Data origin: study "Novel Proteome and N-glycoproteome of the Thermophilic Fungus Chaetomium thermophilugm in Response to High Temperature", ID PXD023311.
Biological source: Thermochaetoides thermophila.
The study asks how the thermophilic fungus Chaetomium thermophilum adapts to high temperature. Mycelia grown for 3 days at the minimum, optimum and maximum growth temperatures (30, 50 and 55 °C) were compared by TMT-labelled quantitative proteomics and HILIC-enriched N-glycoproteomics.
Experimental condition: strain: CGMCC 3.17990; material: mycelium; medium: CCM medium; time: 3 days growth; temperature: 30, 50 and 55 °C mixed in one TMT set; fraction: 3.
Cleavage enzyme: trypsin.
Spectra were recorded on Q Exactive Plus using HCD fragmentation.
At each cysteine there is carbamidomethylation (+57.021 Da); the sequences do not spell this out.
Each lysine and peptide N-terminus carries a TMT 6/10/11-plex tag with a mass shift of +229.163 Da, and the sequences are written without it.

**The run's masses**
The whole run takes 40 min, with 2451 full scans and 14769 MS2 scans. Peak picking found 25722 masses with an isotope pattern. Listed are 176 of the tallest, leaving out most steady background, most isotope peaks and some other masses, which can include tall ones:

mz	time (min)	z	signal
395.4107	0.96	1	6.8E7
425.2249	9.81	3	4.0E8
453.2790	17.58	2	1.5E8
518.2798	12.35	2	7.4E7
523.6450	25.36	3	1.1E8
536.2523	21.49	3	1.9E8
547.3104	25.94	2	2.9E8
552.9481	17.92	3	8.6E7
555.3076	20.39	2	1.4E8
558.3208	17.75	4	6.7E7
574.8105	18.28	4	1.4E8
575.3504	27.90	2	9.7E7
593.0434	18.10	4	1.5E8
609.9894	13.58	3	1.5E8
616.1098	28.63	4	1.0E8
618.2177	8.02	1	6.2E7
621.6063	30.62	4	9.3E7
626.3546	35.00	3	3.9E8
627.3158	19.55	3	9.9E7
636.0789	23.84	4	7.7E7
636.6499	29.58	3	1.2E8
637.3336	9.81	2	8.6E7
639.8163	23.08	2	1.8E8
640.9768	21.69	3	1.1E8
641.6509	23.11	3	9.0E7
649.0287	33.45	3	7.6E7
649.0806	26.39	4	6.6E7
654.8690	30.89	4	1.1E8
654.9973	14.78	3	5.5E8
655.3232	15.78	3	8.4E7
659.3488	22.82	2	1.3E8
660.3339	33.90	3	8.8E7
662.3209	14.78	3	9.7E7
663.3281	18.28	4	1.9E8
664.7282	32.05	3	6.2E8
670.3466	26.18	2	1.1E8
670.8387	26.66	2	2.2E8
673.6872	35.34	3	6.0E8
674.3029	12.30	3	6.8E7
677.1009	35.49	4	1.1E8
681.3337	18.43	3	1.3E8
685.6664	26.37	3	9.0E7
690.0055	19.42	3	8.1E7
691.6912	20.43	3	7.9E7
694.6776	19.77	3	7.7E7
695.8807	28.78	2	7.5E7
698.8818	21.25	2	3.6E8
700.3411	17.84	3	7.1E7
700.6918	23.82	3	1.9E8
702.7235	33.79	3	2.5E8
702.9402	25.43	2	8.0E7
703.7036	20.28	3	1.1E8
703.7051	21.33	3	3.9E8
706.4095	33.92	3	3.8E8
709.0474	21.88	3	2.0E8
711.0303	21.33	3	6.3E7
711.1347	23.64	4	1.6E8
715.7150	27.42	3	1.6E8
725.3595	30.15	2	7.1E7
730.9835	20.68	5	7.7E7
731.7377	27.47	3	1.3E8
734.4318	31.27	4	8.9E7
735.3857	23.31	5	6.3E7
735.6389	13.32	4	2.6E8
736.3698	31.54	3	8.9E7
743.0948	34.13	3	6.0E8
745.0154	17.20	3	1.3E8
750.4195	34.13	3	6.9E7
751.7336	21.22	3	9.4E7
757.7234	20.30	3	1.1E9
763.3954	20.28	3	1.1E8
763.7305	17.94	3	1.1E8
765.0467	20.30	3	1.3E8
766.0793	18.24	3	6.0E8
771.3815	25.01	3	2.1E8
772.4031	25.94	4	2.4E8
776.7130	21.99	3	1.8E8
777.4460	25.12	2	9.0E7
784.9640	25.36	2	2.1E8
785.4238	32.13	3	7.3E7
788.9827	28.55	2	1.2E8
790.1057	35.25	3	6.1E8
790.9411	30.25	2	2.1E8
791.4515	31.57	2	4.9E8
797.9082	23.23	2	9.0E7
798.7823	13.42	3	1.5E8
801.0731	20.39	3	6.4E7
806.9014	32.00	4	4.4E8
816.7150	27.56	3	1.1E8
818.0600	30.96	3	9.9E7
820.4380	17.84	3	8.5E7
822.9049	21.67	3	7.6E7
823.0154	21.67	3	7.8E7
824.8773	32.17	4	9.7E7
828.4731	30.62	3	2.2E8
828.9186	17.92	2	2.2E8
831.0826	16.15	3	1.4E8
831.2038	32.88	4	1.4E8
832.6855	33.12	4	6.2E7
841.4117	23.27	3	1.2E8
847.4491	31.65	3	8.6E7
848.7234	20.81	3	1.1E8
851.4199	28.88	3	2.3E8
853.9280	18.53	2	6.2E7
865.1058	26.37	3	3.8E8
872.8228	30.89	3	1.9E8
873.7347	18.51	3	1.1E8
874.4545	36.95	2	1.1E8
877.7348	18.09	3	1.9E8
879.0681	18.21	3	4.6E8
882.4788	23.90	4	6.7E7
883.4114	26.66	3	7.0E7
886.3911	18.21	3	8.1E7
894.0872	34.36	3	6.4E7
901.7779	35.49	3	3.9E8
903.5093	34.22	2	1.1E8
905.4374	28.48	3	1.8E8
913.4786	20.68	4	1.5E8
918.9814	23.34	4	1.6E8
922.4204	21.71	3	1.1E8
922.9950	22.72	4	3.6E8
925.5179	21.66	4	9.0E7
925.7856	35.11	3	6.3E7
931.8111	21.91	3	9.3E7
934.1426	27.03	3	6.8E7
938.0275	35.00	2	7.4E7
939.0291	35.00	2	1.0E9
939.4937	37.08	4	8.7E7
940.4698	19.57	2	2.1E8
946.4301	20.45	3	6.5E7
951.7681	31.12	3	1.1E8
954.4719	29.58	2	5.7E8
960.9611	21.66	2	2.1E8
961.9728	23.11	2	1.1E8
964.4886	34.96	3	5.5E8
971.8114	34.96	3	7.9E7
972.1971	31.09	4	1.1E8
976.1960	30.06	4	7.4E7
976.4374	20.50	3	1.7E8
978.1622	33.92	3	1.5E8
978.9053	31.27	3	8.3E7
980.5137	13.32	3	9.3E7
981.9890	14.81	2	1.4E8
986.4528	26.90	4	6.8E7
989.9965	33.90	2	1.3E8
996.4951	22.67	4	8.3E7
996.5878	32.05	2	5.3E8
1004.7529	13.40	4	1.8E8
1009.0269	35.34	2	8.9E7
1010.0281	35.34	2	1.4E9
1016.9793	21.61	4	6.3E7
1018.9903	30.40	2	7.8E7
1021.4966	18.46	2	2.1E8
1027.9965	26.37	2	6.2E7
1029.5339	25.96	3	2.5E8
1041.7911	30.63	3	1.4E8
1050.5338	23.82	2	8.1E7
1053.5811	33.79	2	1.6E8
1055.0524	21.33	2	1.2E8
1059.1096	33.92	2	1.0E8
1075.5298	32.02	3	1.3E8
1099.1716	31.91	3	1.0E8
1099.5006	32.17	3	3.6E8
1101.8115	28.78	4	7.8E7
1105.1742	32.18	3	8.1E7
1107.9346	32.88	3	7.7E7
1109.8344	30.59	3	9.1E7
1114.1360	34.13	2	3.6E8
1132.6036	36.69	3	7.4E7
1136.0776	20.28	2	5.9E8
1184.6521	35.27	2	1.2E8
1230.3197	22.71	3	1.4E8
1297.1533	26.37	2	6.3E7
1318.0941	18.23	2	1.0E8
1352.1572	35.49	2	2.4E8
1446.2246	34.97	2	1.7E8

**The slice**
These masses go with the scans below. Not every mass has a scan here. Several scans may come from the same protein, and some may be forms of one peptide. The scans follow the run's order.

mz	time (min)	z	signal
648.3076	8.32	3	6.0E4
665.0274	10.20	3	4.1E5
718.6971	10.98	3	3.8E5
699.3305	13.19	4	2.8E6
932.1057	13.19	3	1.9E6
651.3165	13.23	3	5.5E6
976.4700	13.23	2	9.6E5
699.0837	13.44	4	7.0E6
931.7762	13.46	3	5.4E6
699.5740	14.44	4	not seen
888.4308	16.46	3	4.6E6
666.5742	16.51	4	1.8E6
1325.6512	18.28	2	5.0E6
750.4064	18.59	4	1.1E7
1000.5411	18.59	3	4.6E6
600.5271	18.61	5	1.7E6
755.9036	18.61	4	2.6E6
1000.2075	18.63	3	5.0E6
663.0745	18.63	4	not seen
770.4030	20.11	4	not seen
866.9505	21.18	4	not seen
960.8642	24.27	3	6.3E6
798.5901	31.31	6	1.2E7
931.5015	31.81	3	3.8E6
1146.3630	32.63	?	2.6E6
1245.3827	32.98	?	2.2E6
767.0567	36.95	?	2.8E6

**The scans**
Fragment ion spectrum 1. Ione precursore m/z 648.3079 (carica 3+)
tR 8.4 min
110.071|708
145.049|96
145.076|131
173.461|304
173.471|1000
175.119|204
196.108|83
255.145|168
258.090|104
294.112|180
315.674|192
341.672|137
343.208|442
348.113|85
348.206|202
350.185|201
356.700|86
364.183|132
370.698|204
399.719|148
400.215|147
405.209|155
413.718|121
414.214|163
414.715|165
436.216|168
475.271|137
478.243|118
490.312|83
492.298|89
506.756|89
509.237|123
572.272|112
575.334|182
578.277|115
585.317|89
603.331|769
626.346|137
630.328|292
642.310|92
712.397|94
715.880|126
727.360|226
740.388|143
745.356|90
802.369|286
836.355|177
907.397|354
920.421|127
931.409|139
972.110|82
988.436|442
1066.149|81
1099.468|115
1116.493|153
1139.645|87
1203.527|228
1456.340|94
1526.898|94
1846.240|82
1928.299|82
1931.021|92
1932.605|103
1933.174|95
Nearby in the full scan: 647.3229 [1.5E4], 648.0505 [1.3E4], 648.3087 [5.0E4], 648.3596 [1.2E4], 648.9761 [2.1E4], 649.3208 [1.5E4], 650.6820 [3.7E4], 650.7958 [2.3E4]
Plausible peptides:
* ASSQHSQGEGDATDAPR (99%)
Protein: Putative phosphoinositide binding protein (CTHT_0051170, G0SDB4, Chaetomium thermophilum)
Fragment assignments: 110.071 immonium H, 175.119 y1, 255.145 y2-NH3, 343.208 y3, 370.698 b5^2+, 405.209 b6-H2O^2+, 414.214 b6^2+, 414.715 b6^2+ iso1, 475.271 b3, 478.243 b7^2+, 506.756 b8^2+, 575.334 a4, 585.317 b4-H2O, 603.331 b4, 642.310 precursor-H2O^3+, 712.397 a5, 740.388 b5, 745.356 y7, 802.369 y8, 931.409 y9, 988.436 y10, 1099.468 y11-NH3, 1116.493 y11, 1203.527 y12

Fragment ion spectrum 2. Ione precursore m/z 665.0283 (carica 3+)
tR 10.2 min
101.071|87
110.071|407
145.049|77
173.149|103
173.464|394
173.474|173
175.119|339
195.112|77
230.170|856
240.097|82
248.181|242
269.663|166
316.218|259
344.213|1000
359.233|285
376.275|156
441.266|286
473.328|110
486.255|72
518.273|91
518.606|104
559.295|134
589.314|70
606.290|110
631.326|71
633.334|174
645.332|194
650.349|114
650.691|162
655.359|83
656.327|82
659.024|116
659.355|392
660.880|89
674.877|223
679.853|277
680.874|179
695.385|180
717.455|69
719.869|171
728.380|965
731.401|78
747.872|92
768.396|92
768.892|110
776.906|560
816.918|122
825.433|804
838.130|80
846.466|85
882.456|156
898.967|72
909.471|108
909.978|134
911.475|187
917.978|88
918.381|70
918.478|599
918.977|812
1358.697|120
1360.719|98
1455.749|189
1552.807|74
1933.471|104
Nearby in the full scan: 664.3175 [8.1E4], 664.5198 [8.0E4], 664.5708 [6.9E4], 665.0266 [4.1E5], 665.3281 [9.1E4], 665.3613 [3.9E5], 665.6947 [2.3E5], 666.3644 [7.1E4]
Plausible peptides:
* NPPPPNNSNDANKR (99%)
Protein: Calcium-dependent cysteine-type endopeptidase-like protein (CTHT_0021540, G0S3K1, Chaetomium thermophilum)
Fragment assignments: 175.119 y1, 195.112 internal PP, 230.170 whole tag, 316.218 a1, 344.213 b1, 359.233 y4^2+, 441.266 b2, 518.273 y12^3+, 518.606 y12^3+ iso1, 631.326 y9^2+, 659.024 precursor-H2O^3+, 659.355 precursor-NH3^3+, 679.853 y10^2+, 717.455 y4, 719.869 y11-NH3^2+, 728.380 y11^2+, 768.396 y12-NH3^2+, 768.892 y12-NH3^2+ iso1, 776.906 y12^2+, 816.918 y13-NH3^2+, 825.433 y13^2+, 846.466 b6, 909.978 b13^2+, 1358.697 y10, 1455.749 y11, 1552.807 y12

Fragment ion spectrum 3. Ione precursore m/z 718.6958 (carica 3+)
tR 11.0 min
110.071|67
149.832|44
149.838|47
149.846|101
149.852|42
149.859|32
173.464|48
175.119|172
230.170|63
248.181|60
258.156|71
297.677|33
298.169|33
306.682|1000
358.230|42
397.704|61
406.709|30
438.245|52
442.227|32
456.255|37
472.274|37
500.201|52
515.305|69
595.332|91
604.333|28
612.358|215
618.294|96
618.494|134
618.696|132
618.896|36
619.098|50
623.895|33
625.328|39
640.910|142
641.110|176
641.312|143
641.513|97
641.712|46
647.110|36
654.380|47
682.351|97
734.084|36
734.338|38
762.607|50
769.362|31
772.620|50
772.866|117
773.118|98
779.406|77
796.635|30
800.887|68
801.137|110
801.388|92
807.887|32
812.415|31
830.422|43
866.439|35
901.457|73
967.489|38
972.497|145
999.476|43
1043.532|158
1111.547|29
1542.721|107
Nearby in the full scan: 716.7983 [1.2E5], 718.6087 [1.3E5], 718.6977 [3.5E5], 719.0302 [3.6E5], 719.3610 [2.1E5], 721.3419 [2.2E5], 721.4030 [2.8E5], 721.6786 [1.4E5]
Plausible peptides:
* QGGPSSSAAAPETGDPPSRR (90%)
Protein: Uncharacterized protein (CTHT_0066800, G0SGL9, Chaetomium thermophilum)
Fragment assignments: 175.119 y1, 230.170 whole tag, 258.156 y4^2+, 297.677 y5-H2O^2+, 298.169 y5-NH3^2+, 306.682 y5^2+, 358.230 b1, 438.245 internal PPSR, 472.274 b3, 500.201 internal PETGD, 515.305 y4, 595.332 y5-NH3, 612.358 y5, 812.415 b7-H2O, 830.422 b7, 901.457 b8, 972.497 b9, 1043.532 b10, 1111.547 y10, 1542.721 b15

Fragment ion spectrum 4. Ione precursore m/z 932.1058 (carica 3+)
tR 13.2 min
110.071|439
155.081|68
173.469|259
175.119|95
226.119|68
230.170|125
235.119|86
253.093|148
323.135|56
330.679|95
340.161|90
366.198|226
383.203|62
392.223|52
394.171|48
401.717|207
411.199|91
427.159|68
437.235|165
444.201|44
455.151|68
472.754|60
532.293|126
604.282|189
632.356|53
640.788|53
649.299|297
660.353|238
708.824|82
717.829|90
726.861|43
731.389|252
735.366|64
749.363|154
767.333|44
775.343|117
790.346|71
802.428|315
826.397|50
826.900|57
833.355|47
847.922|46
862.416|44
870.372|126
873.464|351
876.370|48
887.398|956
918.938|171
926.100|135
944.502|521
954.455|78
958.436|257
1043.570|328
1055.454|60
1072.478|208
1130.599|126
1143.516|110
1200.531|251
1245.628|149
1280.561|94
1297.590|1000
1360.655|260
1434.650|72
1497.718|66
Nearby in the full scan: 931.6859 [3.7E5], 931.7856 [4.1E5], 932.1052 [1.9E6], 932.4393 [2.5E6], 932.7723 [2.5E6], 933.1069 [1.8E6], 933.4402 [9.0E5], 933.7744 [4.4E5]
Plausible peptides:
* SSQQAAAAVSN(+0.98)DHPGANAPGESNNNR (99%)
Protein: EDC4-like protein pdc1 beta-propeller domain-containing protein (CTHT_0007720, G0RYS4, Chaetomium thermophilum)
Fragment assignments: 110.071 immonium H, 155.081 internal PG, 175.119 y1, 226.119 internal PGA, 230.170 whole tag, 235.119 internal HP, 253.093 internal DH, 340.161 internal PGAN, 411.199 internal PGANA, 444.201 y8^2+, 455.151 internal SN(+0.98)DH, 532.293 b3, 604.282 y5, 632.356 a4, 640.788 y13-NH3^2+, 649.299 y13^2+, 660.353 b4, 708.824 y14-H2O^2+, 717.829 y14^2+, 731.389 b5, 749.363 b13^2+, 775.343 y15^2+, 790.346 y7, 802.428 b6, 826.397 b15^2+, 826.900 b15^2+ iso1, 870.372 y8-NH3, 873.464 b7, 876.370 y17^2+, 887.398 y8, 918.938 b17^2+, 926.100 precursor-H2O^3+, 944.502 b8, 954.455 b18^2+, 958.436 y9, 1043.570 b9, 1055.454 y10-NH3, 1072.478 y10, 1130.599 b10, 1143.516 y11, 1200.531 y12, 1245.628 b11, 1280.561 y13-NH3, 1297.590 y13, 1360.655 b12, 1434.650 y14, 1497.718 b13

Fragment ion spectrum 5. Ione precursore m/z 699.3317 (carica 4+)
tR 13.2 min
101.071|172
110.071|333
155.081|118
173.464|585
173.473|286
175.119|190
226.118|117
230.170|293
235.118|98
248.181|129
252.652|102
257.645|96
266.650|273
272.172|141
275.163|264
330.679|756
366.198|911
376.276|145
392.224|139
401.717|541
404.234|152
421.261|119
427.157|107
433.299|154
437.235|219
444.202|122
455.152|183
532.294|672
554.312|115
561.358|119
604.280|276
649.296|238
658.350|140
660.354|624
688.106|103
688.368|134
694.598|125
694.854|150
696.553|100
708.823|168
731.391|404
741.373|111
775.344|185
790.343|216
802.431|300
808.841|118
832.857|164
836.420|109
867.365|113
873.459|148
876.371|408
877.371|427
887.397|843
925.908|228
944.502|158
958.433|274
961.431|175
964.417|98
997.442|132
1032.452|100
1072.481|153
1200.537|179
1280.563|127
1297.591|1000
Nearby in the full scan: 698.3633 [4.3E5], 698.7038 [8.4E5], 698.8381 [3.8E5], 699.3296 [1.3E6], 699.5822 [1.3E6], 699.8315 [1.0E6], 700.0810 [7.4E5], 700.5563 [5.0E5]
Same neutral mass as scan 4, in a different charge state and at about the same time. Shared peaks include scan 4's y8^2+, y9, y10, y12, y13, y13^2+, y15^2+ and y17^2+.
Plausible peptides:
* SSQQAAAAVSN(+0.98)DHPGANAPGESNNNR (98%)
Protein: EDC4-like protein pdc1 beta-propeller domain-containing protein (CTHT_0007720, G0RYS4, Chaetomium thermophilum)
Fragment assignments: 101.071 immonium Q, 110.071 immonium H, 155.081 internal PG, 175.119 y1, 226.118 internal PGA, 230.170 whole tag, 235.118 internal HP, 404.234 b2, 444.202 y8^2+, 455.152 internal SN(+0.98)DH, 532.294 b3, 604.280 y5, 649.296 y13^2+, 660.354 b4, 708.823 y14-H2O^2+, 731.391 b5, 775.344 y15^2+, 790.343 y7, 802.431 b6, 832.857 y16^2+, 867.365 y17-H2O^2+, 873.459 b7, 876.371 y17^2+, 887.397 y8, 925.908 y18^2+, 944.502 b8, 958.433 y9, 961.431 y19^2+, 1032.452 y21^2+, 1072.481 y10, 1200.537 y12, 1280.563 y13-NH3, 1297.591 y13

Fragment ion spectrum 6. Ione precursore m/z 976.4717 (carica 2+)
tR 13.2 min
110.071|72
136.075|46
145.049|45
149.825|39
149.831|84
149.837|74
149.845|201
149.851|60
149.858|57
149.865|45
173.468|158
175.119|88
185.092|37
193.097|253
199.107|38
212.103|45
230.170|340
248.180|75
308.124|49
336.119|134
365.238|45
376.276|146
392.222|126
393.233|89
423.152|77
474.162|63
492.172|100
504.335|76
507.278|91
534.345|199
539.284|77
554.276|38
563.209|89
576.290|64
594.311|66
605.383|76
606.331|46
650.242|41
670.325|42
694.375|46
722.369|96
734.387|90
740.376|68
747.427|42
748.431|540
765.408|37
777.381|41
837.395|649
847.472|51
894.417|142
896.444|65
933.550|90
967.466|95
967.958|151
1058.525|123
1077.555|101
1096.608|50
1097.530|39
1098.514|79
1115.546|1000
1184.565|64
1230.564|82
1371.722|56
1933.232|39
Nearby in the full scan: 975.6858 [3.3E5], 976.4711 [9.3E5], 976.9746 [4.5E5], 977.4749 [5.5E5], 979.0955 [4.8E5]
Plausible peptides:
* YNSQN(+0.98)GPPSTSQQASR (99%)
Protein: EDC4-like protein pdc1 beta-propeller domain-containing protein (CTHT_0007720, G0RYS4, Chaetomium thermophilum)
Fragment assignments: 136.075 immonium Y, 175.119 y1, 185.092 internal PS, 230.170 whole tag, 365.238 a1, 393.233 b1, 507.278 b2, 594.311 b3, 694.375 a4, 722.369 b4, 777.381 y7, 837.395 b5, 894.417 b6, 967.466 precursor-H2O^2+, 967.958 precursor-NH3^2+, 1058.525 y10, 1097.530 y11-H2O, 1098.514 y11-NH3, 1115.546 y11, 1230.564 y12

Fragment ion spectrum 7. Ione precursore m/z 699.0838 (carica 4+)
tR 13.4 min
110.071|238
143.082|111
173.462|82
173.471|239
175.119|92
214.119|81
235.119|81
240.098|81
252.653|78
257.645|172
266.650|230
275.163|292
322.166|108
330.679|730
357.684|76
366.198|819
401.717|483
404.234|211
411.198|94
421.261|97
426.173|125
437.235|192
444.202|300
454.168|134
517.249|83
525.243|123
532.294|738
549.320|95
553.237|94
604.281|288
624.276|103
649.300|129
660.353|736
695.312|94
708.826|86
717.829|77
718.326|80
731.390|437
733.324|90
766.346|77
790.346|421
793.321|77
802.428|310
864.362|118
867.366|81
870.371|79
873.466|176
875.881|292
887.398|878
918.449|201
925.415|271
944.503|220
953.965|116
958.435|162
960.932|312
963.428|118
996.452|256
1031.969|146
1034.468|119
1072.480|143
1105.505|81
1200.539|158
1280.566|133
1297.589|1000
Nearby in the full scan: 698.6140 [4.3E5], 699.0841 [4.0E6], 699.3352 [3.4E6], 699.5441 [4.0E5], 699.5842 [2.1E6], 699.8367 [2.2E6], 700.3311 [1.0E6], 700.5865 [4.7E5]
Against scan 4, this peptide measures about 0.99 Da lighter. The peaks in common include scan 4's y8, y8^2+, y9, y10, y12, y13, y13^2+ and y14^2+. Shifted by that mass, divided by the ion's charge: scan 4's b17^2+ to 918.449, b18^2+ to 953.965, y17^2+ to 875.881.
Plausible peptides:
* SSQQAAAAVSNDHPGANAPGESNNNR (99%)
Protein: EDC4-like protein pdc1 beta-propeller domain-containing protein (CTHT_0007720, G0RYS4, Chaetomium thermophilum)
Fragment assignments: 110.071 immonium H, 143.082 internal AA, 175.119 y1, 214.119 internal AAA, 235.119 internal HP, 404.234 b2, 411.198 internal PGANA, 444.202 y8^2+, 454.168 internal SNDH, 517.249 y4, 532.294 b3, 604.281 y5, 649.300 y13^2+, 660.353 b4, 708.826 y14-H2O^2+, 717.829 y14^2+, 718.326 y14^2+ iso1, 731.390 b5, 733.324 y6, 790.346 y7, 802.428 b6, 867.366 y17-NH3^2+, 870.371 y8-NH3, 873.466 b7, 875.881 y17^2+, 887.398 y8, 918.449 b17^2+, 925.415 y18^2+, 944.503 b8, 953.965 b18^2+, 958.435 y9, 960.932 y19^2+, 996.452 y20^2+, 1031.969 y21^2+, 1072.480 y10, 1200.539 y12, 1280.566 y13-NH3, 1297.589 y13

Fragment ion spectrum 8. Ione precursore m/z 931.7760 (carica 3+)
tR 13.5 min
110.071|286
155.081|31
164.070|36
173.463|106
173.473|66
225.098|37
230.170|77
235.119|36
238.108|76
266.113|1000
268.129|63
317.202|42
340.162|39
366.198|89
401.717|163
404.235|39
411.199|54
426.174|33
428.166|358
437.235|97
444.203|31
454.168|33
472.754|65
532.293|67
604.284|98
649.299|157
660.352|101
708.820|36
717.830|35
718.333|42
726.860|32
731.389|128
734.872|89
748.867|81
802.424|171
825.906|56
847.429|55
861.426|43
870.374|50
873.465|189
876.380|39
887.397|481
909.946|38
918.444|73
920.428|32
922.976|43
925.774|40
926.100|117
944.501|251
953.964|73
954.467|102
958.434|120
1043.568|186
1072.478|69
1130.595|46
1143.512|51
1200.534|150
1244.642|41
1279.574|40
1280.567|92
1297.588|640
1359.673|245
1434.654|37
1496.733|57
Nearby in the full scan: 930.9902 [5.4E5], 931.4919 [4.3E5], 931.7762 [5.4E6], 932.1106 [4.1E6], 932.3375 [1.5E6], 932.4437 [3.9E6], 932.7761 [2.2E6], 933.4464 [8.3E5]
The same neutral mass as scan 7, in a different charge state and at about the same time. Recurring here: scan 7's y8, y8^2+, y9, y10, y12, y13, y13^2+ and y14^2+.
Plausible peptides:
* SSQQAAAAVSNDHPGANAPGESNNNR (99%)
Protein: EDC4-like protein pdc1 beta-propeller domain-containing protein (CTHT_0007720, G0RYS4, Chaetomium thermophilum)
Fragment assignments: 110.071 immonium H, 155.081 internal PG, 230.170 whole tag, 235.119 internal HP, 317.202 b1, 340.162 internal PGAN, 404.235 b2, 411.199 internal PGANA, 444.203 y8^2+, 454.168 internal SNDH, 532.293 b3, 604.284 y5, 649.299 y13^2+, 660.352 b4, 708.820 y14-H2O^2+, 717.830 y14^2+, 718.333 y14^2+ iso1, 731.389 b5, 748.867 b13^2+, 802.424 b6, 825.906 b15^2+, 861.426 b16^2+, 870.374 y8-NH3, 873.465 b7, 887.397 y8, 918.444 b17^2+, 925.774 precursor-H2O^3+, 926.100 precursor-NH3^3+, 944.501 b8, 953.964 b18^2+, 954.467 b18^2+ iso1, 958.434 y9, 1043.568 b9, 1072.478 y10, 1130.595 b10, 1143.512 y11, 1200.534 y12, 1244.642 b11, 1279.574 y13-H2O, 1280.567 y13-NH3, 1297.588 y13, 1359.673 b12, 1434.654 y14, 1496.733 b13

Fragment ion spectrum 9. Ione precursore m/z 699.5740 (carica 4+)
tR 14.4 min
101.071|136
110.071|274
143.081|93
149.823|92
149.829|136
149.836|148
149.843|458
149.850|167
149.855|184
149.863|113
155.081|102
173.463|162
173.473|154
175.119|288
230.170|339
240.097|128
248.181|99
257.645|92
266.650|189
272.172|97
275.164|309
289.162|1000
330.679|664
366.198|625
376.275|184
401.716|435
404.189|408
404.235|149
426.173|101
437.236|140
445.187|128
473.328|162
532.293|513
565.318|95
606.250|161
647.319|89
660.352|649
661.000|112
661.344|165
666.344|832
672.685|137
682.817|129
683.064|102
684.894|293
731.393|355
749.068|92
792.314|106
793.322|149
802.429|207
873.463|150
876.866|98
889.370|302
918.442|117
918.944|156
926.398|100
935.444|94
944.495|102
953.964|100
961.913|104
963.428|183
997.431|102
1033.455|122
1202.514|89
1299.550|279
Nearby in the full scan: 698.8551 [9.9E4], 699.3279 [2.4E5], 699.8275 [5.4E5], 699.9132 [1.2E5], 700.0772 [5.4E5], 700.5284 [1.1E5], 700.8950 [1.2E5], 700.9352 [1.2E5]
Against scan 5, the neutral mass is about 0.97 Da heavier. Recurring here: that scan's b2, b3, b4, b5, b6, b7, b8 and y1. Moved by the same mass, divided by the ion's charge: that scan's y17^2+ to 876.866, y18^2+ to 926.398, y19^2+ to 961.913.
Plausible peptides:
* SSQQAAAAVSNDHPGANAPGESN(+0.98)N(+0.98)NR (95%)
Protein: EDC4-like protein pdc1 beta-propeller domain-containing protein (CTHT_0007720, G0RYS4, Chaetomium thermophilum)
Fragment assignments: 101.071 immonium Q, 110.071 immonium H, 143.081 internal AA, 155.081 internal PG, 175.119 y1, 230.170 whole tag, 289.162 y2, 404.189 y3, 404.235 b2, 445.187 y8^2+, 532.293 b3, 606.250 y5, 660.352 b4, 731.393 b5, 792.314 y7, 802.429 b6, 873.463 b7, 876.866 y17^2+, 889.370 y8, 918.442 b17^2+, 918.944 b17^2+ iso1, 926.398 y18^2+, 944.495 b8, 953.964 b18^2+, 961.913 y19^2+, 997.431 y20^2+, 1202.514 y12, 1299.550 y13

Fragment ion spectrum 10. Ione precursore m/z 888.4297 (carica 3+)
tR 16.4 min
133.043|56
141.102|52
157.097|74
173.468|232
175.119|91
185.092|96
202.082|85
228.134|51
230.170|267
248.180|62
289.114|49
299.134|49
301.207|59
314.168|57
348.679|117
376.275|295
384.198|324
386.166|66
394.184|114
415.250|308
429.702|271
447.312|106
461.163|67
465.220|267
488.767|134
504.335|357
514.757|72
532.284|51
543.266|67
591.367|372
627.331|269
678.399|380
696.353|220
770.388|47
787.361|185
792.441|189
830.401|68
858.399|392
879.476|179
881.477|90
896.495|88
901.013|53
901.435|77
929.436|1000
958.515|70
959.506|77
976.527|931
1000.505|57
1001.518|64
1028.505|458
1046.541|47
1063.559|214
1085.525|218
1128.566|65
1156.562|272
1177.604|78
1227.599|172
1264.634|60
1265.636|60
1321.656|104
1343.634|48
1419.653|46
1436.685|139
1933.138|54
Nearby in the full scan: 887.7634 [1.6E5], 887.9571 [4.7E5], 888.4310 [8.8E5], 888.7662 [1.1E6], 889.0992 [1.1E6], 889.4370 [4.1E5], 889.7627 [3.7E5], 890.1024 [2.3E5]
Plausible peptides:
* ANPDCAAVGAAN(+0.98)GSNSPSNSSGAK (95%)
Protein: Putative phosphoinositide binding protein (CTHT_0051170, G0SDB4, Chaetomium thermophilum)
Fragment assignments: 133.043 immonium C(cam), 157.097 internal VG, 185.092 internal SP, 202.082 internal SN, 228.134 internal AVG, 230.170 whole tag, 289.114 internal SNS, 299.134 internal NSP, 301.207 b1, 376.275 y1, 386.166 internal SNSP, 415.250 b2, 447.312 y2, 488.767 y8^2+, 504.335 y3, 532.284 y9^2+, 591.367 y4, 627.331 b4, 678.399 y5, 787.361 b5, 792.441 y6, 830.401 a6, 858.399 b6, 879.476 y7, 901.435 a7, 929.436 b7, 958.515 y8-H2O, 959.506 y8-NH3, 976.527 y8, 1000.505 a8, 1001.518 a8 iso1, 1028.505 b8, 1046.541 y9-NH3, 1063.559 y9, 1085.525 b9, 1128.566 a10, 1156.562 b10, 1177.604 y10, 1227.599 b11, 1264.634 y11, 1265.636 y11 iso1, 1321.656 y12, 1419.653 y13-NH3, 1436.685 y13

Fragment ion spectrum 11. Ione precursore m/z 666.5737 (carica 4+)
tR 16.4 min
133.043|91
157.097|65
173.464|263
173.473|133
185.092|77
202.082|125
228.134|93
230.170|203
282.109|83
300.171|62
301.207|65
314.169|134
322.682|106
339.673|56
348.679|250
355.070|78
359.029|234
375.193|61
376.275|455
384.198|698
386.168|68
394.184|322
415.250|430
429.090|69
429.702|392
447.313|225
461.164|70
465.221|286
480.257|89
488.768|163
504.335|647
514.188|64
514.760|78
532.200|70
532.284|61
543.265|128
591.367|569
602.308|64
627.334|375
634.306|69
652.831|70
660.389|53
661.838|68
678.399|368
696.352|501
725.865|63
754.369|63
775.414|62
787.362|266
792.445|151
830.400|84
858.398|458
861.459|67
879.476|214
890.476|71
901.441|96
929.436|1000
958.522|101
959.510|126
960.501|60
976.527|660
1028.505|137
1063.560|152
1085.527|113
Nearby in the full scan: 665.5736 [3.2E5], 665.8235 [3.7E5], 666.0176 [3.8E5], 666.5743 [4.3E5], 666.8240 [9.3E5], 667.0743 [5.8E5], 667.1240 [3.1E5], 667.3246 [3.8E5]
The same neutral mass as scan 10, at another charge and at about the same time. Recurring here: scan 10's y4, y5, y6, y7, y8, y8^2+, y9 and y9^2+.
Plausible peptides:
* ANPDCAAVGAAN(+0.98)GSNSPSNSSGAK (75%)
* ANPDCAAVGAANGSN(+0.98)SPSNSSGAK (10%)
Protein: Putative phosphoinositide binding protein (CTHT_0051170, G0SDB4, Chaetomium thermophilum)
Fragment assignments, assuming the first: 133.043 immonium C(cam), 157.097 internal VG, 185.092 internal SP, 202.082 internal SN, 228.134 internal AVG, 230.170 whole tag, 301.207 b1, 376.275 y1, 386.168 internal SNSP, 415.250 b2, 447.313 y2, 480.257 y8-NH3^2+, 488.768 y8^2+, 504.335 y3, 532.284 y9^2+, 591.367 y4, 627.334 b4, 660.389 y5-H2O, 678.399 y5, 754.369 y14^2+, 775.414 y6-NH3, 787.362 b5, 792.445 y6, 830.400 a6, 858.398 b6, 861.459 y7-H2O, 879.476 y7, 901.441 a7, 929.436 b7, 958.522 y8-H2O, 959.510 y8-NH3, 976.527 y8, 1028.505 b8, 1063.560 y9, 1085.527 b9

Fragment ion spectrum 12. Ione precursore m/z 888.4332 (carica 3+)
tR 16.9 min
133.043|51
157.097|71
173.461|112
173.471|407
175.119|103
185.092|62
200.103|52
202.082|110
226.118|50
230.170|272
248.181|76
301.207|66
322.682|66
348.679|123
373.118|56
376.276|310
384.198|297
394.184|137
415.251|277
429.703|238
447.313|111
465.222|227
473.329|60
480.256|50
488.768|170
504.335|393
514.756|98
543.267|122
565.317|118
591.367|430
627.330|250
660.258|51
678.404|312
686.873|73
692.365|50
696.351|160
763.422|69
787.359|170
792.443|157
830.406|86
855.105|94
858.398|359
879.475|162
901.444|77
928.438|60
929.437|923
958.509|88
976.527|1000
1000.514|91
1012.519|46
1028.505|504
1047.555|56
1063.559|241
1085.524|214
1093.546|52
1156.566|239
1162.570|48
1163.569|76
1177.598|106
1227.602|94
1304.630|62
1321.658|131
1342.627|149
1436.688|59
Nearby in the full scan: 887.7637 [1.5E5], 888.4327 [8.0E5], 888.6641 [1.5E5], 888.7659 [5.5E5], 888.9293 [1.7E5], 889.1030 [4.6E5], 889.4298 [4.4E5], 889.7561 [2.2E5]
Same precursor as scan 10. Recurring here: scan 10's y6, y7, y8, y8^2+, y9, y10, y12 and y13.
Plausible peptides:
* ANPDCAAVGAAN(+0.98)GSNSPSNSSGAK (90%)
Protein: Putative phosphoinositide binding protein (CTHT_0051170, G0SDB4, Chaetomium thermophilum)
Fragment assignments: 133.043 immonium C(cam), 157.097 internal VG, 185.092 internal SP, 200.103 internal GAA, 202.082 internal SN, 230.170 whole tag, 301.207 b1, 373.118 internal PDC, 376.276 y1, 415.251 b2, 447.313 y2, 480.256 y8-NH3^2+, 488.768 y8^2+, 504.335 y3, 591.367 y4, 627.330 b4, 678.404 y5, 787.359 b5, 792.443 y6, 830.406 a6, 858.398 b6, 879.475 y7, 901.444 a7, 929.437 b7, 958.509 y8-H2O, 976.527 y8, 1000.514 a8, 1028.505 b8, 1063.559 y9, 1085.524 b9, 1156.566 b10, 1177.598 y10, 1227.602 b11, 1304.630 y12-NH3, 1321.658 y12, 1342.627 b12, 1436.688 y13

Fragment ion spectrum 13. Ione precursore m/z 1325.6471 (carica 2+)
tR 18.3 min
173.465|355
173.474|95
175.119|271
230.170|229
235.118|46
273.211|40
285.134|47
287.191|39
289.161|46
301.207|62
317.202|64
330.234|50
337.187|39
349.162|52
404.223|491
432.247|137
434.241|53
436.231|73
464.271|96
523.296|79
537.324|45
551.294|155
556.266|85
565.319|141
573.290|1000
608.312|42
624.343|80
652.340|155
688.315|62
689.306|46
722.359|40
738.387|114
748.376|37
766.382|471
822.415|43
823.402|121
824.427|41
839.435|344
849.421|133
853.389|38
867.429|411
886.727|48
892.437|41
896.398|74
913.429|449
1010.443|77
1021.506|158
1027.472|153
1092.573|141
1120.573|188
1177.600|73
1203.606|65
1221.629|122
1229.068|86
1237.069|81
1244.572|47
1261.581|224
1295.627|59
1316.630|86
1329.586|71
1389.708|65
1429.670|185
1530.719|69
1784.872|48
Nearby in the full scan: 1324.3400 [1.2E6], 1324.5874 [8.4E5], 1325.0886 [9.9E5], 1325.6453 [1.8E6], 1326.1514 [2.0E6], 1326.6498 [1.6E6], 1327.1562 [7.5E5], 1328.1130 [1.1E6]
Plausible peptides:
* GN(+0.98)FTNTPGVTPAPHNPQDHFNR picked at isotope +2 (40%)
* GNFTNTPGVTPAPHNPQDHFNR picked at isotope +3 (25%)
* GNFTN(+0.98)TPGVTPAPHNPQDHFNR picked at isotope +2 (25%)
The 1 Da shift has two readings: isotope or deamidation.
Protein: Uncharacterized protein (CTHT_0064040, G0SEK2, Chaetomium thermophilum)
Fragment assignments, assuming the first: 175.119 y1, 230.170 whole tag, 287.191 b1, 289.161 y2, 349.162 internal PHN, 436.231 y3, 556.266 y4-NH3, 573.290 y4, 688.315 y5, 892.437 y16^2+, 896.398 y7-NH3, 913.429 y7, 1010.443 y8-NH3, 1027.472 y8, 1229.068 b21-NH3^2+, 1261.581 y10, 1429.670 y12, 1530.719 y13

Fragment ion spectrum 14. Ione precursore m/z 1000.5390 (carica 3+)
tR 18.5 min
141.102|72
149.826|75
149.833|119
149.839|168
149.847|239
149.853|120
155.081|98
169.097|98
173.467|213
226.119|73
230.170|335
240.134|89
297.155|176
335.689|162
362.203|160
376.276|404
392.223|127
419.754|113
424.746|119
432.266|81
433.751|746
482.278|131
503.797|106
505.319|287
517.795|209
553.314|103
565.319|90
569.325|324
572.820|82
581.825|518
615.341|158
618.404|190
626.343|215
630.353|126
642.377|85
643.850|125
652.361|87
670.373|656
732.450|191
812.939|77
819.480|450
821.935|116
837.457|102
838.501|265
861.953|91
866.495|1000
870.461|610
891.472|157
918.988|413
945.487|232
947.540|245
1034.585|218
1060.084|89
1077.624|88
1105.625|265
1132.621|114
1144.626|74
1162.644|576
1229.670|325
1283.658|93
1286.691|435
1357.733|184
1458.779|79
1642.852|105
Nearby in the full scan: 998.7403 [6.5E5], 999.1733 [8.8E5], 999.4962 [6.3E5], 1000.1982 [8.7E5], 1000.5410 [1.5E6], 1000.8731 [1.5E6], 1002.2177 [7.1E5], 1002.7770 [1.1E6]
Plausible peptides:
* TTHTPVPAAGPPPSTAGPGQQSNLEK picked at isotope +1 (99%)
Protein: Putative paired amphipathic helix protein (CTHT_0054930, G0SBV5, Chaetomium thermophilum)
Fragment assignments: 141.102 internal PA-CO, 155.081 internal GP, 169.097 internal PA, 226.119 internal AGP, 230.170 whole tag, 240.134 internal PAA, 297.155 internal PAAG, 335.689 b4^2+, 376.276 y1, 424.746 b6-H2O^2+, 432.266 b2, 433.751 b6^2+, 482.278 b7^2+, 505.319 y2, 517.795 b8^2+, 553.314 b9^2+, 569.325 b3, 572.820 b10-H2O^2+, 581.825 b10^2+, 615.341 y9^2+, 618.404 y3, 630.353 b11^2+, 642.377 a4, 643.850 y10^2+, 652.361 b4-H2O, 670.373 b4, 732.450 y4, 819.480 y5, 821.935 y14^2+, 838.501 a6, 861.953 y15-NH3^2+, 866.495 b6, 870.461 y15^2+, 918.988 y16^2+, 947.540 y6, 1034.585 b8, 1077.624 a9, 1105.625 b9, 1132.621 y8, 1144.626 b10-H2O, 1162.644 b10, 1229.670 y9, 1286.691 y10, 1357.733 y11, 1458.779 y12, 1642.852 y14

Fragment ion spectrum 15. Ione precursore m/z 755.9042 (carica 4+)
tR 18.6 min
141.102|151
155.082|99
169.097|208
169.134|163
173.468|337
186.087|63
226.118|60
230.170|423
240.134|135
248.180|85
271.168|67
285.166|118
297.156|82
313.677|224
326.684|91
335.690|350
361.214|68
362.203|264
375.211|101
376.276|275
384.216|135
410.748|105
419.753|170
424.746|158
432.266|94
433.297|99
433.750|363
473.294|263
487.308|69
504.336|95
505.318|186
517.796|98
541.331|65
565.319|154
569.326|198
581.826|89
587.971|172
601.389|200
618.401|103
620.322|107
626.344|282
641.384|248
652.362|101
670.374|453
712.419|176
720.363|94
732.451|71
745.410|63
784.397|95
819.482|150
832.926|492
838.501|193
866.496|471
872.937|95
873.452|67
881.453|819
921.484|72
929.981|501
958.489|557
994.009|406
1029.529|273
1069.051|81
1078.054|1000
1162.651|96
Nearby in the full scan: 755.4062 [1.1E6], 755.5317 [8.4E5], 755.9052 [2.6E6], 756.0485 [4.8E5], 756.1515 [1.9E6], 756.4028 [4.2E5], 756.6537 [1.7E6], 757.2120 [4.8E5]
Plausible peptides: no confident match

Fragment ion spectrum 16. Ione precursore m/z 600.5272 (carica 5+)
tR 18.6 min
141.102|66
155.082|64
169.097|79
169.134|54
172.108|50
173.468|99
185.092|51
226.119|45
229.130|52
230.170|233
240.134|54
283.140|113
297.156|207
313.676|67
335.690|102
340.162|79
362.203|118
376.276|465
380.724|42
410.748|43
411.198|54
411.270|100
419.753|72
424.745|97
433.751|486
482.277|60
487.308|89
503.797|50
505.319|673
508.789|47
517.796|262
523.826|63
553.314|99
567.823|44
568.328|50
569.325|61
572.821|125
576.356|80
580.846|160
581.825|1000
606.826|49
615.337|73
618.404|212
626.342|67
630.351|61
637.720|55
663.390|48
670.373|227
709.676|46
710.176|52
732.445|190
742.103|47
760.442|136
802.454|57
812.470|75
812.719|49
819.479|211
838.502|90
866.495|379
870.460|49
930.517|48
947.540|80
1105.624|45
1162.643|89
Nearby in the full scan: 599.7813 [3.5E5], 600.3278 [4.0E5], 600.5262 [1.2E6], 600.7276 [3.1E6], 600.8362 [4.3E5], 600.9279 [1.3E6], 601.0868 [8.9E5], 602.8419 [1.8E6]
Plausible peptides:
* TTHTPVPAAGPPPSTAGPGQQSNLEK (99%)
Protein: Putative paired amphipathic helix protein (CTHT_0054930, G0SBV5, Chaetomium thermophilum)
Fragment assignments: 141.102 internal PA-CO, 155.082 internal GP, 169.097 internal PA, 185.092 internal PS, 226.119 internal AGP, 230.170 whole tag, 240.134 internal PAA, 283.140 internal PGQ, 297.156 internal PAAG, 335.690 b4^2+, 340.162 internal THT, 376.276 y1, 411.198 internal PGQQ, 424.745 b6-H2O^2+, 433.751 b6^2+, 482.277 b7^2+, 487.308 y2-H2O, 505.319 y2, 508.789 b8-H2O^2+, 517.796 b8^2+, 553.314 b9^2+, 569.325 b3, 572.821 b10-H2O^2+, 581.825 b10^2+, 606.826 y9-NH3^2+, 615.337 y9^2+, 618.404 y3, 630.351 b11^2+, 670.373 b4, 732.445 y4, 802.454 y5-NH3, 819.479 y5, 838.502 a6, 866.495 b6, 870.460 y15^2+, 930.517 y6-NH3, 947.540 y6, 1105.624 b9, 1162.643 b10

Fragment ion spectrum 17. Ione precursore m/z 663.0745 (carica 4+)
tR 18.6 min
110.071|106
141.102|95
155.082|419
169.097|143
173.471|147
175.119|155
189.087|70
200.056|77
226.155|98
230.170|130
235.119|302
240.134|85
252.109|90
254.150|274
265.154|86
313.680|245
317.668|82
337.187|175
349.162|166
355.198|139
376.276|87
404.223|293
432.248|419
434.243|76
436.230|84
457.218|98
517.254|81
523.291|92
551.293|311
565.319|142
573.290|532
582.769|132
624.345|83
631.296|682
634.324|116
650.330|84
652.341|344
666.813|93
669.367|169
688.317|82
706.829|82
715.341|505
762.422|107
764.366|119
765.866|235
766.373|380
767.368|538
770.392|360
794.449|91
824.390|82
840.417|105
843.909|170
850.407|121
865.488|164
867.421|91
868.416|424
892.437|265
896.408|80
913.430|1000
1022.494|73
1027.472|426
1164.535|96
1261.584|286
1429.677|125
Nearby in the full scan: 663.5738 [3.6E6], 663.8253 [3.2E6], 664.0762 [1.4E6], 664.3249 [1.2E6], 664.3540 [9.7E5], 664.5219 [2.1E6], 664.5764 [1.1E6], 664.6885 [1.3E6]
Plausible peptides:
* GN(+0.98)FTNTPGVTPAPHNPQDHFNR picked at isotope +1 (65%)
* GNFTN(+0.98)TPGVTPAPHNPQDHFNR picked at isotope +1 (15%)
* GN(+0.98)FTN(+0.98)TPGVTPAPHNPQDHFNR (10%)
The 1 Da shift has two readings: isotope or deamidation.
Protein: Uncharacterized protein (CTHT_0064040, G0SEK2, Chaetomium thermophilum)
Fragment assignments, assuming the first: 110.071 immonium H, 141.102 internal PA-CO, 155.082 internal PG, 169.097 internal PA, 175.119 y1, 230.170 whole tag, 235.119 internal PH, 252.109 internal HN, 254.150 internal PGV, 349.162 internal PHN, 355.198 internal TPGV, 436.230 y3, 457.218 y7^2+, 517.254 internal PAPHN, 523.291 internal PGVTPA, 573.290 y4, 582.769 y9^2+, 631.296 y10^2+, 650.330 b4, 666.813 y11^2+, 688.317 y5, 706.829 y12-NH3^2+, 715.341 y12^2+, 765.866 y13^2+, 766.373 y13^2+ iso1, 843.909 y15^2+, 892.437 y16^2+, 896.408 y7-NH3, 913.430 y7, 1027.472 y8, 1164.535 y9, 1261.584 y10, 1429.677 y12

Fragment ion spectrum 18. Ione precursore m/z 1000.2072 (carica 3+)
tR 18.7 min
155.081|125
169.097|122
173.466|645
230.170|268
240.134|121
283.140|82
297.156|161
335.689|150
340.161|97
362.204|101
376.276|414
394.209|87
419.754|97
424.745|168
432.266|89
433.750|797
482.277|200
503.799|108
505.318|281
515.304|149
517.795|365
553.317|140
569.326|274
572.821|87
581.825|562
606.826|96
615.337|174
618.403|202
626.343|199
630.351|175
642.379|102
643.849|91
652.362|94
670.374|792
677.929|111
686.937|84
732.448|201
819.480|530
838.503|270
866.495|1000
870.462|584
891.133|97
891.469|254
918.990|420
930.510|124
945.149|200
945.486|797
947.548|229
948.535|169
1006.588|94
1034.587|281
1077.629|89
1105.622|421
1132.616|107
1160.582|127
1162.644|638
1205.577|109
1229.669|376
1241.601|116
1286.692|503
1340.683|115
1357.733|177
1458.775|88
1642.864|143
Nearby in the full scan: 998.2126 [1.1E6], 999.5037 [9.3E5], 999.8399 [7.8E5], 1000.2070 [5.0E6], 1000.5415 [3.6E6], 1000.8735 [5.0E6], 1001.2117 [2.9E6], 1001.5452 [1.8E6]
Same neutral mass as scan 16, at another charge and at about the same time. Shared peaks include scan 16's b11^2+, y1, y2, y3, y4, y5, y9^2+ and y15^2+.
Plausible peptides:
* TTHTPVPAAGPPPSTAGPGQQSNLEK (99%)
Protein: Putative paired amphipathic helix protein (CTHT_0054930, G0SBV5, Chaetomium thermophilum)
Fragment assignments: 155.081 internal GP, 169.097 internal PA, 230.170 whole tag, 240.134 internal PAA, 283.140 internal PGQ, 297.156 internal PAAG, 335.689 b4^2+, 340.161 internal THT, 376.276 y1, 394.209 internal PAAGP, 424.745 b6-H2O^2+, 432.266 b2, 433.750 b6^2+, 482.277 b7^2+, 505.318 y2, 517.795 b8^2+, 553.317 b9^2+, 569.326 b3, 572.821 b10-H2O^2+, 581.825 b10^2+, 606.826 y9-NH3^2+, 615.337 y9^2+, 618.403 y3, 630.351 b11^2+, 642.379 a4, 643.849 y10^2+, 652.362 b4-H2O, 670.374 b4, 732.448 y4, 819.480 y5, 838.503 a6, 866.495 b6, 870.462 y15^2+, 918.990 y16^2+, 930.510 y6-NH3, 1006.588 a8, 1034.587 b8, 1077.629 a9, 1105.622 b9, 1132.616 y8, 1162.644 b10, 1229.669 y9, 1286.692 y10, 1357.733 y11, 1458.775 y12, 1642.864 y14

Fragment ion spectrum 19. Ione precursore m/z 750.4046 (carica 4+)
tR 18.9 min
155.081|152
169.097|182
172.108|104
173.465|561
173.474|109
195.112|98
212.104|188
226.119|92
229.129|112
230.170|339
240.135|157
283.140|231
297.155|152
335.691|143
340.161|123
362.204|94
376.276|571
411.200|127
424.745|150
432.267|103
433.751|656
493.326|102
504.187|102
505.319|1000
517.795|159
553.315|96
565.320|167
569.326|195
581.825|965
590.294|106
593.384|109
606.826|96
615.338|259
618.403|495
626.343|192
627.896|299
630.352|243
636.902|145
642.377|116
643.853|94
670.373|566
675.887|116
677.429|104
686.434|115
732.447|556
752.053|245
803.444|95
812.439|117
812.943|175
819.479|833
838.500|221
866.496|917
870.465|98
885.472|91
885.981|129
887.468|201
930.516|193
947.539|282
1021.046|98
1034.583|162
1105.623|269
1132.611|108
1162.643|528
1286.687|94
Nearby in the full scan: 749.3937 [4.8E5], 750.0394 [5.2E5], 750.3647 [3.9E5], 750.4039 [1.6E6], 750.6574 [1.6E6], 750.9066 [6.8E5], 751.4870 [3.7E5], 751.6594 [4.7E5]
Same neutral mass as scan 16, at another charge and at about the same time. Shared peaks include scan 16's y1, y2, y3, y4, y5, y6, y9^2+ and y15^2+.
Plausible peptides:
* TTHTPVPAAGPPPSTAGPGQQSNLEK (99%)
Protein: Putative paired amphipathic helix protein (CTHT_0054930, G0SBV5, Chaetomium thermophilum)
Fragment assignments: 155.081 internal GP, 169.097 internal PA, 195.112 internal PP, 212.104 internal GPG, 226.119 internal AGP, 230.170 whole tag, 240.135 internal PAA, 283.140 internal PGQ, 297.155 internal PAAG, 335.691 b4^2+, 340.161 internal THT, 376.276 y1, 411.200 internal PGQQ, 424.745 b6-H2O^2+, 432.267 b2, 433.751 b6^2+, 505.319 y2, 517.795 b8^2+, 553.315 b9^2+, 569.326 b3, 581.825 b10^2+, 606.826 y9-NH3^2+, 615.338 y9^2+, 618.403 y3, 630.352 b11^2+, 642.377 a4, 643.853 y10^2+, 670.373 b4, 732.447 y4, 812.439 b15-H2O^2+, 812.943 b15-H2O^2+ iso1, 819.479 y5, 838.500 a6, 866.496 b6, 870.465 y15^2+, 885.472 b17^2+, 885.981 b17^2+ iso1, 930.516 y6-NH3, 947.539 y6, 1034.583 b8, 1105.623 b9, 1132.611 y8, 1162.643 b10, 1286.687 y10

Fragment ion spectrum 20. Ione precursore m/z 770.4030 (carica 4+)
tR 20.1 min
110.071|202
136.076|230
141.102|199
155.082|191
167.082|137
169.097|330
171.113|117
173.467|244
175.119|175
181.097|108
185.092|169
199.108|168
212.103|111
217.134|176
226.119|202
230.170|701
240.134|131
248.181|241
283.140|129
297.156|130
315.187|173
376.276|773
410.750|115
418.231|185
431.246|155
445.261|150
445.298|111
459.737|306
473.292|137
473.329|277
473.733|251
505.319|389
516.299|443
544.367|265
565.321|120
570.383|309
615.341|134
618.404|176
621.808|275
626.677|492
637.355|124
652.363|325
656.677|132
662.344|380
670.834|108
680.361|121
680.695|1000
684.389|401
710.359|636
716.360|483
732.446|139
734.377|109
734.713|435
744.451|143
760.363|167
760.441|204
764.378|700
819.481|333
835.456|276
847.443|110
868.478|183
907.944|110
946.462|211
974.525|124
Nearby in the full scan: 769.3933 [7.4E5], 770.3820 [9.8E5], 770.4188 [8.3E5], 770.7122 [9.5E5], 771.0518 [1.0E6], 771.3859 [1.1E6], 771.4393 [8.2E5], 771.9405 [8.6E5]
Compared with scan 18, this peptide measures about 79.98 Da heavier. Shared peaks include that scan's y1, y2, y3, y4, y5 and y9^2+. Moved by the same mass, divided by the ion's charge: that scan's b6 to 946.462, b6^2+ to 473.733, b10^2+ to 621.808.
Plausible peptides:
* TTHT(+79.97)PVPAAGPPPSTAGPGQQSNLEK (55%)
* TT(+79.97)HTPVPAAGPPPSTAGPGQQSNLEK (15%)
* T(+79.97)THTPVPAAGPPPSTAGPGQQSNLEK (5%)
Too few site-determining ions to place the modification firmly.
Protein: Putative paired amphipathic helix protein (CTHT_0054930, G0SBV5, Chaetomium thermophilum), if the peptide is right
Fragment assignments, assuming the first: 110.071 immonium H, 230.170 whole tag, 376.276 y1, 473.733 b6^2+, 505.319 y2, 615.341 y9^2+, 618.404 y3, 621.808 b10^2+, 652.363 b4-H3PO4, 732.446 y4, 819.481 y5, 946.462 b6

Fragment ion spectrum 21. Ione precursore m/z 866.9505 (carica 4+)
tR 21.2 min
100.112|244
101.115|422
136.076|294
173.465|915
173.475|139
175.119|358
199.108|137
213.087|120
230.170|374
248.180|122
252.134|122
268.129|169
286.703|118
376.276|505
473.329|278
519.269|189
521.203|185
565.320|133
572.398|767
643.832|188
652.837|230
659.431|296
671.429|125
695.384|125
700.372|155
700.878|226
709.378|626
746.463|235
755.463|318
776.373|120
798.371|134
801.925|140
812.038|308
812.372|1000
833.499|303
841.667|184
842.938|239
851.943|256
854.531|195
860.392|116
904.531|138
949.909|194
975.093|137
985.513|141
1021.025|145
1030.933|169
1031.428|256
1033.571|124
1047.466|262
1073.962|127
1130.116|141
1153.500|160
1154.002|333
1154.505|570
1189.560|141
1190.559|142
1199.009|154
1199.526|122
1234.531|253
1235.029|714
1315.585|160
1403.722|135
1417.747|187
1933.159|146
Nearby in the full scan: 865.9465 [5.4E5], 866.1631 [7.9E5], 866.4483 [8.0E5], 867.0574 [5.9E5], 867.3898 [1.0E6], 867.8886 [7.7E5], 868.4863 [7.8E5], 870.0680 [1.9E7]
Plausible peptides:
* ADRDQVSTTTLPSTPTSAPDSAEASSSPVK picked at isotope +3 (90%)
Protein: Uncharacterized protein (CTHT_0019920, G0S371, Chaetomium thermophilum)
Fragment assignments: 230.170 whole tag, 286.703 y3^2+, 376.276 y1, 572.398 y3, 643.832 b10-H2O^2+, 652.837 b10^2+, 659.431 y4, 700.372 b11-H2O^2+, 700.878 b11-H2O^2+ iso1, 709.378 b11^2+, 746.463 y5, 833.499 y6, 842.938 b14-H2O^2+, 851.943 b14^2+, 904.531 y7, 985.513 b17-H2O^2+, 1021.025 b18-H2O^2+, 1033.571 y8, 1403.722 y12, 1417.747 b11

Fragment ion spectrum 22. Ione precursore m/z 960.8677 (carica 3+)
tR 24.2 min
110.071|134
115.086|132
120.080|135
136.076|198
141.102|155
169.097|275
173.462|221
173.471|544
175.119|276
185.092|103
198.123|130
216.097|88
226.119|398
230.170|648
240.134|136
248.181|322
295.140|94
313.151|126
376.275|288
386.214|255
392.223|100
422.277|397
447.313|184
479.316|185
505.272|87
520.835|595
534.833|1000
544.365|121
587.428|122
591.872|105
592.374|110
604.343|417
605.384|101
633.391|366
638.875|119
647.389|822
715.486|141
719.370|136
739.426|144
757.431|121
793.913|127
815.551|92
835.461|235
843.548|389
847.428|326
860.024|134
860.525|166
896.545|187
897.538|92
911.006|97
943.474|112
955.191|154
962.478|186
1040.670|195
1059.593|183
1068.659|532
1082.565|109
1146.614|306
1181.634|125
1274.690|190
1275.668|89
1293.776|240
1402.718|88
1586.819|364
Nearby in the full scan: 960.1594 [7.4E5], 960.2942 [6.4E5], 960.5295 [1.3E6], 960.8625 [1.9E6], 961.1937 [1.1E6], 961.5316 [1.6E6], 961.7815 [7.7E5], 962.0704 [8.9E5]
Plausible peptides:
* KQQPQPQPSQQSVLQDVTAASR picked at isotope +1 (99%)
Protein: Putative phosphoinositide binding protein (CTHT_0051170, G0SDB4, Chaetomium thermophilum)
Fragment assignments: 175.119 y1, 185.092 internal PS, 198.123 internal QP-CO, 216.097 internal SQ, 226.119 internal QP, 230.170 whole tag, 295.140 internal QPS-H2O, 313.151 internal QPS, 386.214 y4-H2O, 422.277 b3^2+, 505.272 y5, 534.833 b5^2+, 587.428 b1, 604.343 y6, 638.875 b7-NH3^2+, 647.389 b7^2+, 715.486 b2, 719.370 y7, 739.426 b9^2+, 793.913 y15^2+, 815.551 a3, 843.548 b3, 847.428 y8, 911.006 b12^2+, 1040.670 a5, 1068.659 b5, 1146.614 y11, 1293.776 b7, 1586.819 y15

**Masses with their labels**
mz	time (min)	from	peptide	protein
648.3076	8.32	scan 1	ASSQHSQGEGDATDAPR	Putative phosphoinositide binding protein (G0SDB4)
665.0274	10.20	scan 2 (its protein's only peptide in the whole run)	NPPPPNNSNDANKR	Calcium-dependent cysteine-type endopeptidase-like protein (G0S3K1) (rests on one peptide)
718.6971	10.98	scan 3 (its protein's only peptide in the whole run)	QGGPSSSAAAPETGDPPSRR	Uncharacterized protein (G0SGL9) (rests on one peptide)
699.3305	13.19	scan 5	SSQQAAAAVSN(+0.98)DHPGANAPGESNNNR	EDC4-like protein pdc1 beta-propeller domain-containing protein (G0RYS4)
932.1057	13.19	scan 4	SSQQAAAAVSN(+0.98)DHPGANAPGESNNNR	EDC4-like protein pdc1 beta-propeller domain-containing protein (G0RYS4)
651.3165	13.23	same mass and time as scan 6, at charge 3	YNSQN(+0.98)GPPSTSQQASR	EDC4-like protein pdc1 beta-propeller domain-containing protein (G0RYS4)
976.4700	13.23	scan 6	YNSQN(+0.98)GPPSTSQQASR	EDC4-like protein pdc1 beta-propeller domain-containing protein (G0RYS4)
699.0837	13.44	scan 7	SSQQAAAAVSNDHPGANAPGESNNNR	EDC4-like protein pdc1 beta-propeller domain-containing protein (G0RYS4)
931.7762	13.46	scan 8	SSQQAAAAVSNDHPGANAPGESNNNR	EDC4-like protein pdc1 beta-propeller domain-containing protein (G0RYS4)
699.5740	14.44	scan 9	SSQQAAAAVSNDHPGANAPGESN(+0.98)N(+0.98)NR	EDC4-like protein pdc1 beta-propeller domain-containing protein (G0RYS4)
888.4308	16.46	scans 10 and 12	ANPDCAAVGAAN(+0.98)GSNSPSNSSGAK	Putative phosphoinositide binding protein (G0SDB4)
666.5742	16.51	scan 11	ANPDCAAVGAAN(+0.98)GSNSPSNSSGAK (uncertain)	Putative phosphoinositide binding protein (G0SDB4)
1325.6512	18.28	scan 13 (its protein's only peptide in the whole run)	GN(+0.98)FTNTPGVTPAPHNPQDHFNR picked at isotope +2 (uncertain)	Uncharacterized protein (G0SEK2) (rests on one peptide)
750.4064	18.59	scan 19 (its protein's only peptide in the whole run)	TTHTPVPAAGPPPSTAGPGQQSNLEK	Putative paired amphipathic helix protein (G0SBV5) (rests on one peptide)
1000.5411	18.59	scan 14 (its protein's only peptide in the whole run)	TTHTPVPAAGPPPSTAGPGQQSNLEK picked at isotope +1	Putative paired amphipathic helix protein (G0SBV5) (rests on one peptide)
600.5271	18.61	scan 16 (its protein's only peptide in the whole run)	TTHTPVPAAGPPPSTAGPGQQSNLEK	Putative paired amphipathic helix protein (G0SBV5) (rests on one peptide)
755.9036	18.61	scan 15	unknown	-
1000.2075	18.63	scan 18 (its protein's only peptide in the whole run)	TTHTPVPAAGPPPSTAGPGQQSNLEK	Putative paired amphipathic helix protein (G0SBV5) (rests on one peptide)
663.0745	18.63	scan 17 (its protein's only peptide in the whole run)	GN(+0.98)FTNTPGVTPAPHNPQDHFNR picked at isotope +1 (uncertain)	Uncharacterized protein (G0SEK2) (rests on one peptide)
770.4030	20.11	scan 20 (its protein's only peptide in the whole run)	TTHT(+79.97)PVPAAGPPPSTAGPGQQSNLEK (uncertain)	Putative paired amphipathic helix protein (G0SBV5), if the peptide is right (rests on one peptide)
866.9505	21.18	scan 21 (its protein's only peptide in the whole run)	ADRDQVSTTTLPSTPTSAPDSAEASSSPVK picked at isotope +3	Uncharacterized protein (G0S371) (rests on one peptide)
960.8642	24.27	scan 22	KQQPQPQPSQQSVLQDVTAASR picked at isotope +1	Putative phosphoinositide binding protein (G0SDB4)
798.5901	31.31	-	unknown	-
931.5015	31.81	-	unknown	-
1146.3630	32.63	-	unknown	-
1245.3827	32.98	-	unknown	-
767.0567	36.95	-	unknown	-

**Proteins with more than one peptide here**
- Scans 1, 10, 11, 12 and 22: 3 peptides of Putative phosphoinositide binding protein (CTHT_0051170, G0SDB4, Chaetomium thermophilum). These scans cover residues 37-60, 742-763 and 810-826 of its 1087 residues.
- Scans 4, 5, 6, 7, 8 and 9: 2 peptides of EDC4-like protein pdc1 beta-propeller domain-containing protein (CTHT_0007720, G0RYS4, Chaetomium thermophilum). These scans cover residues 149-164 and 1094-1119 of its 1659 residues.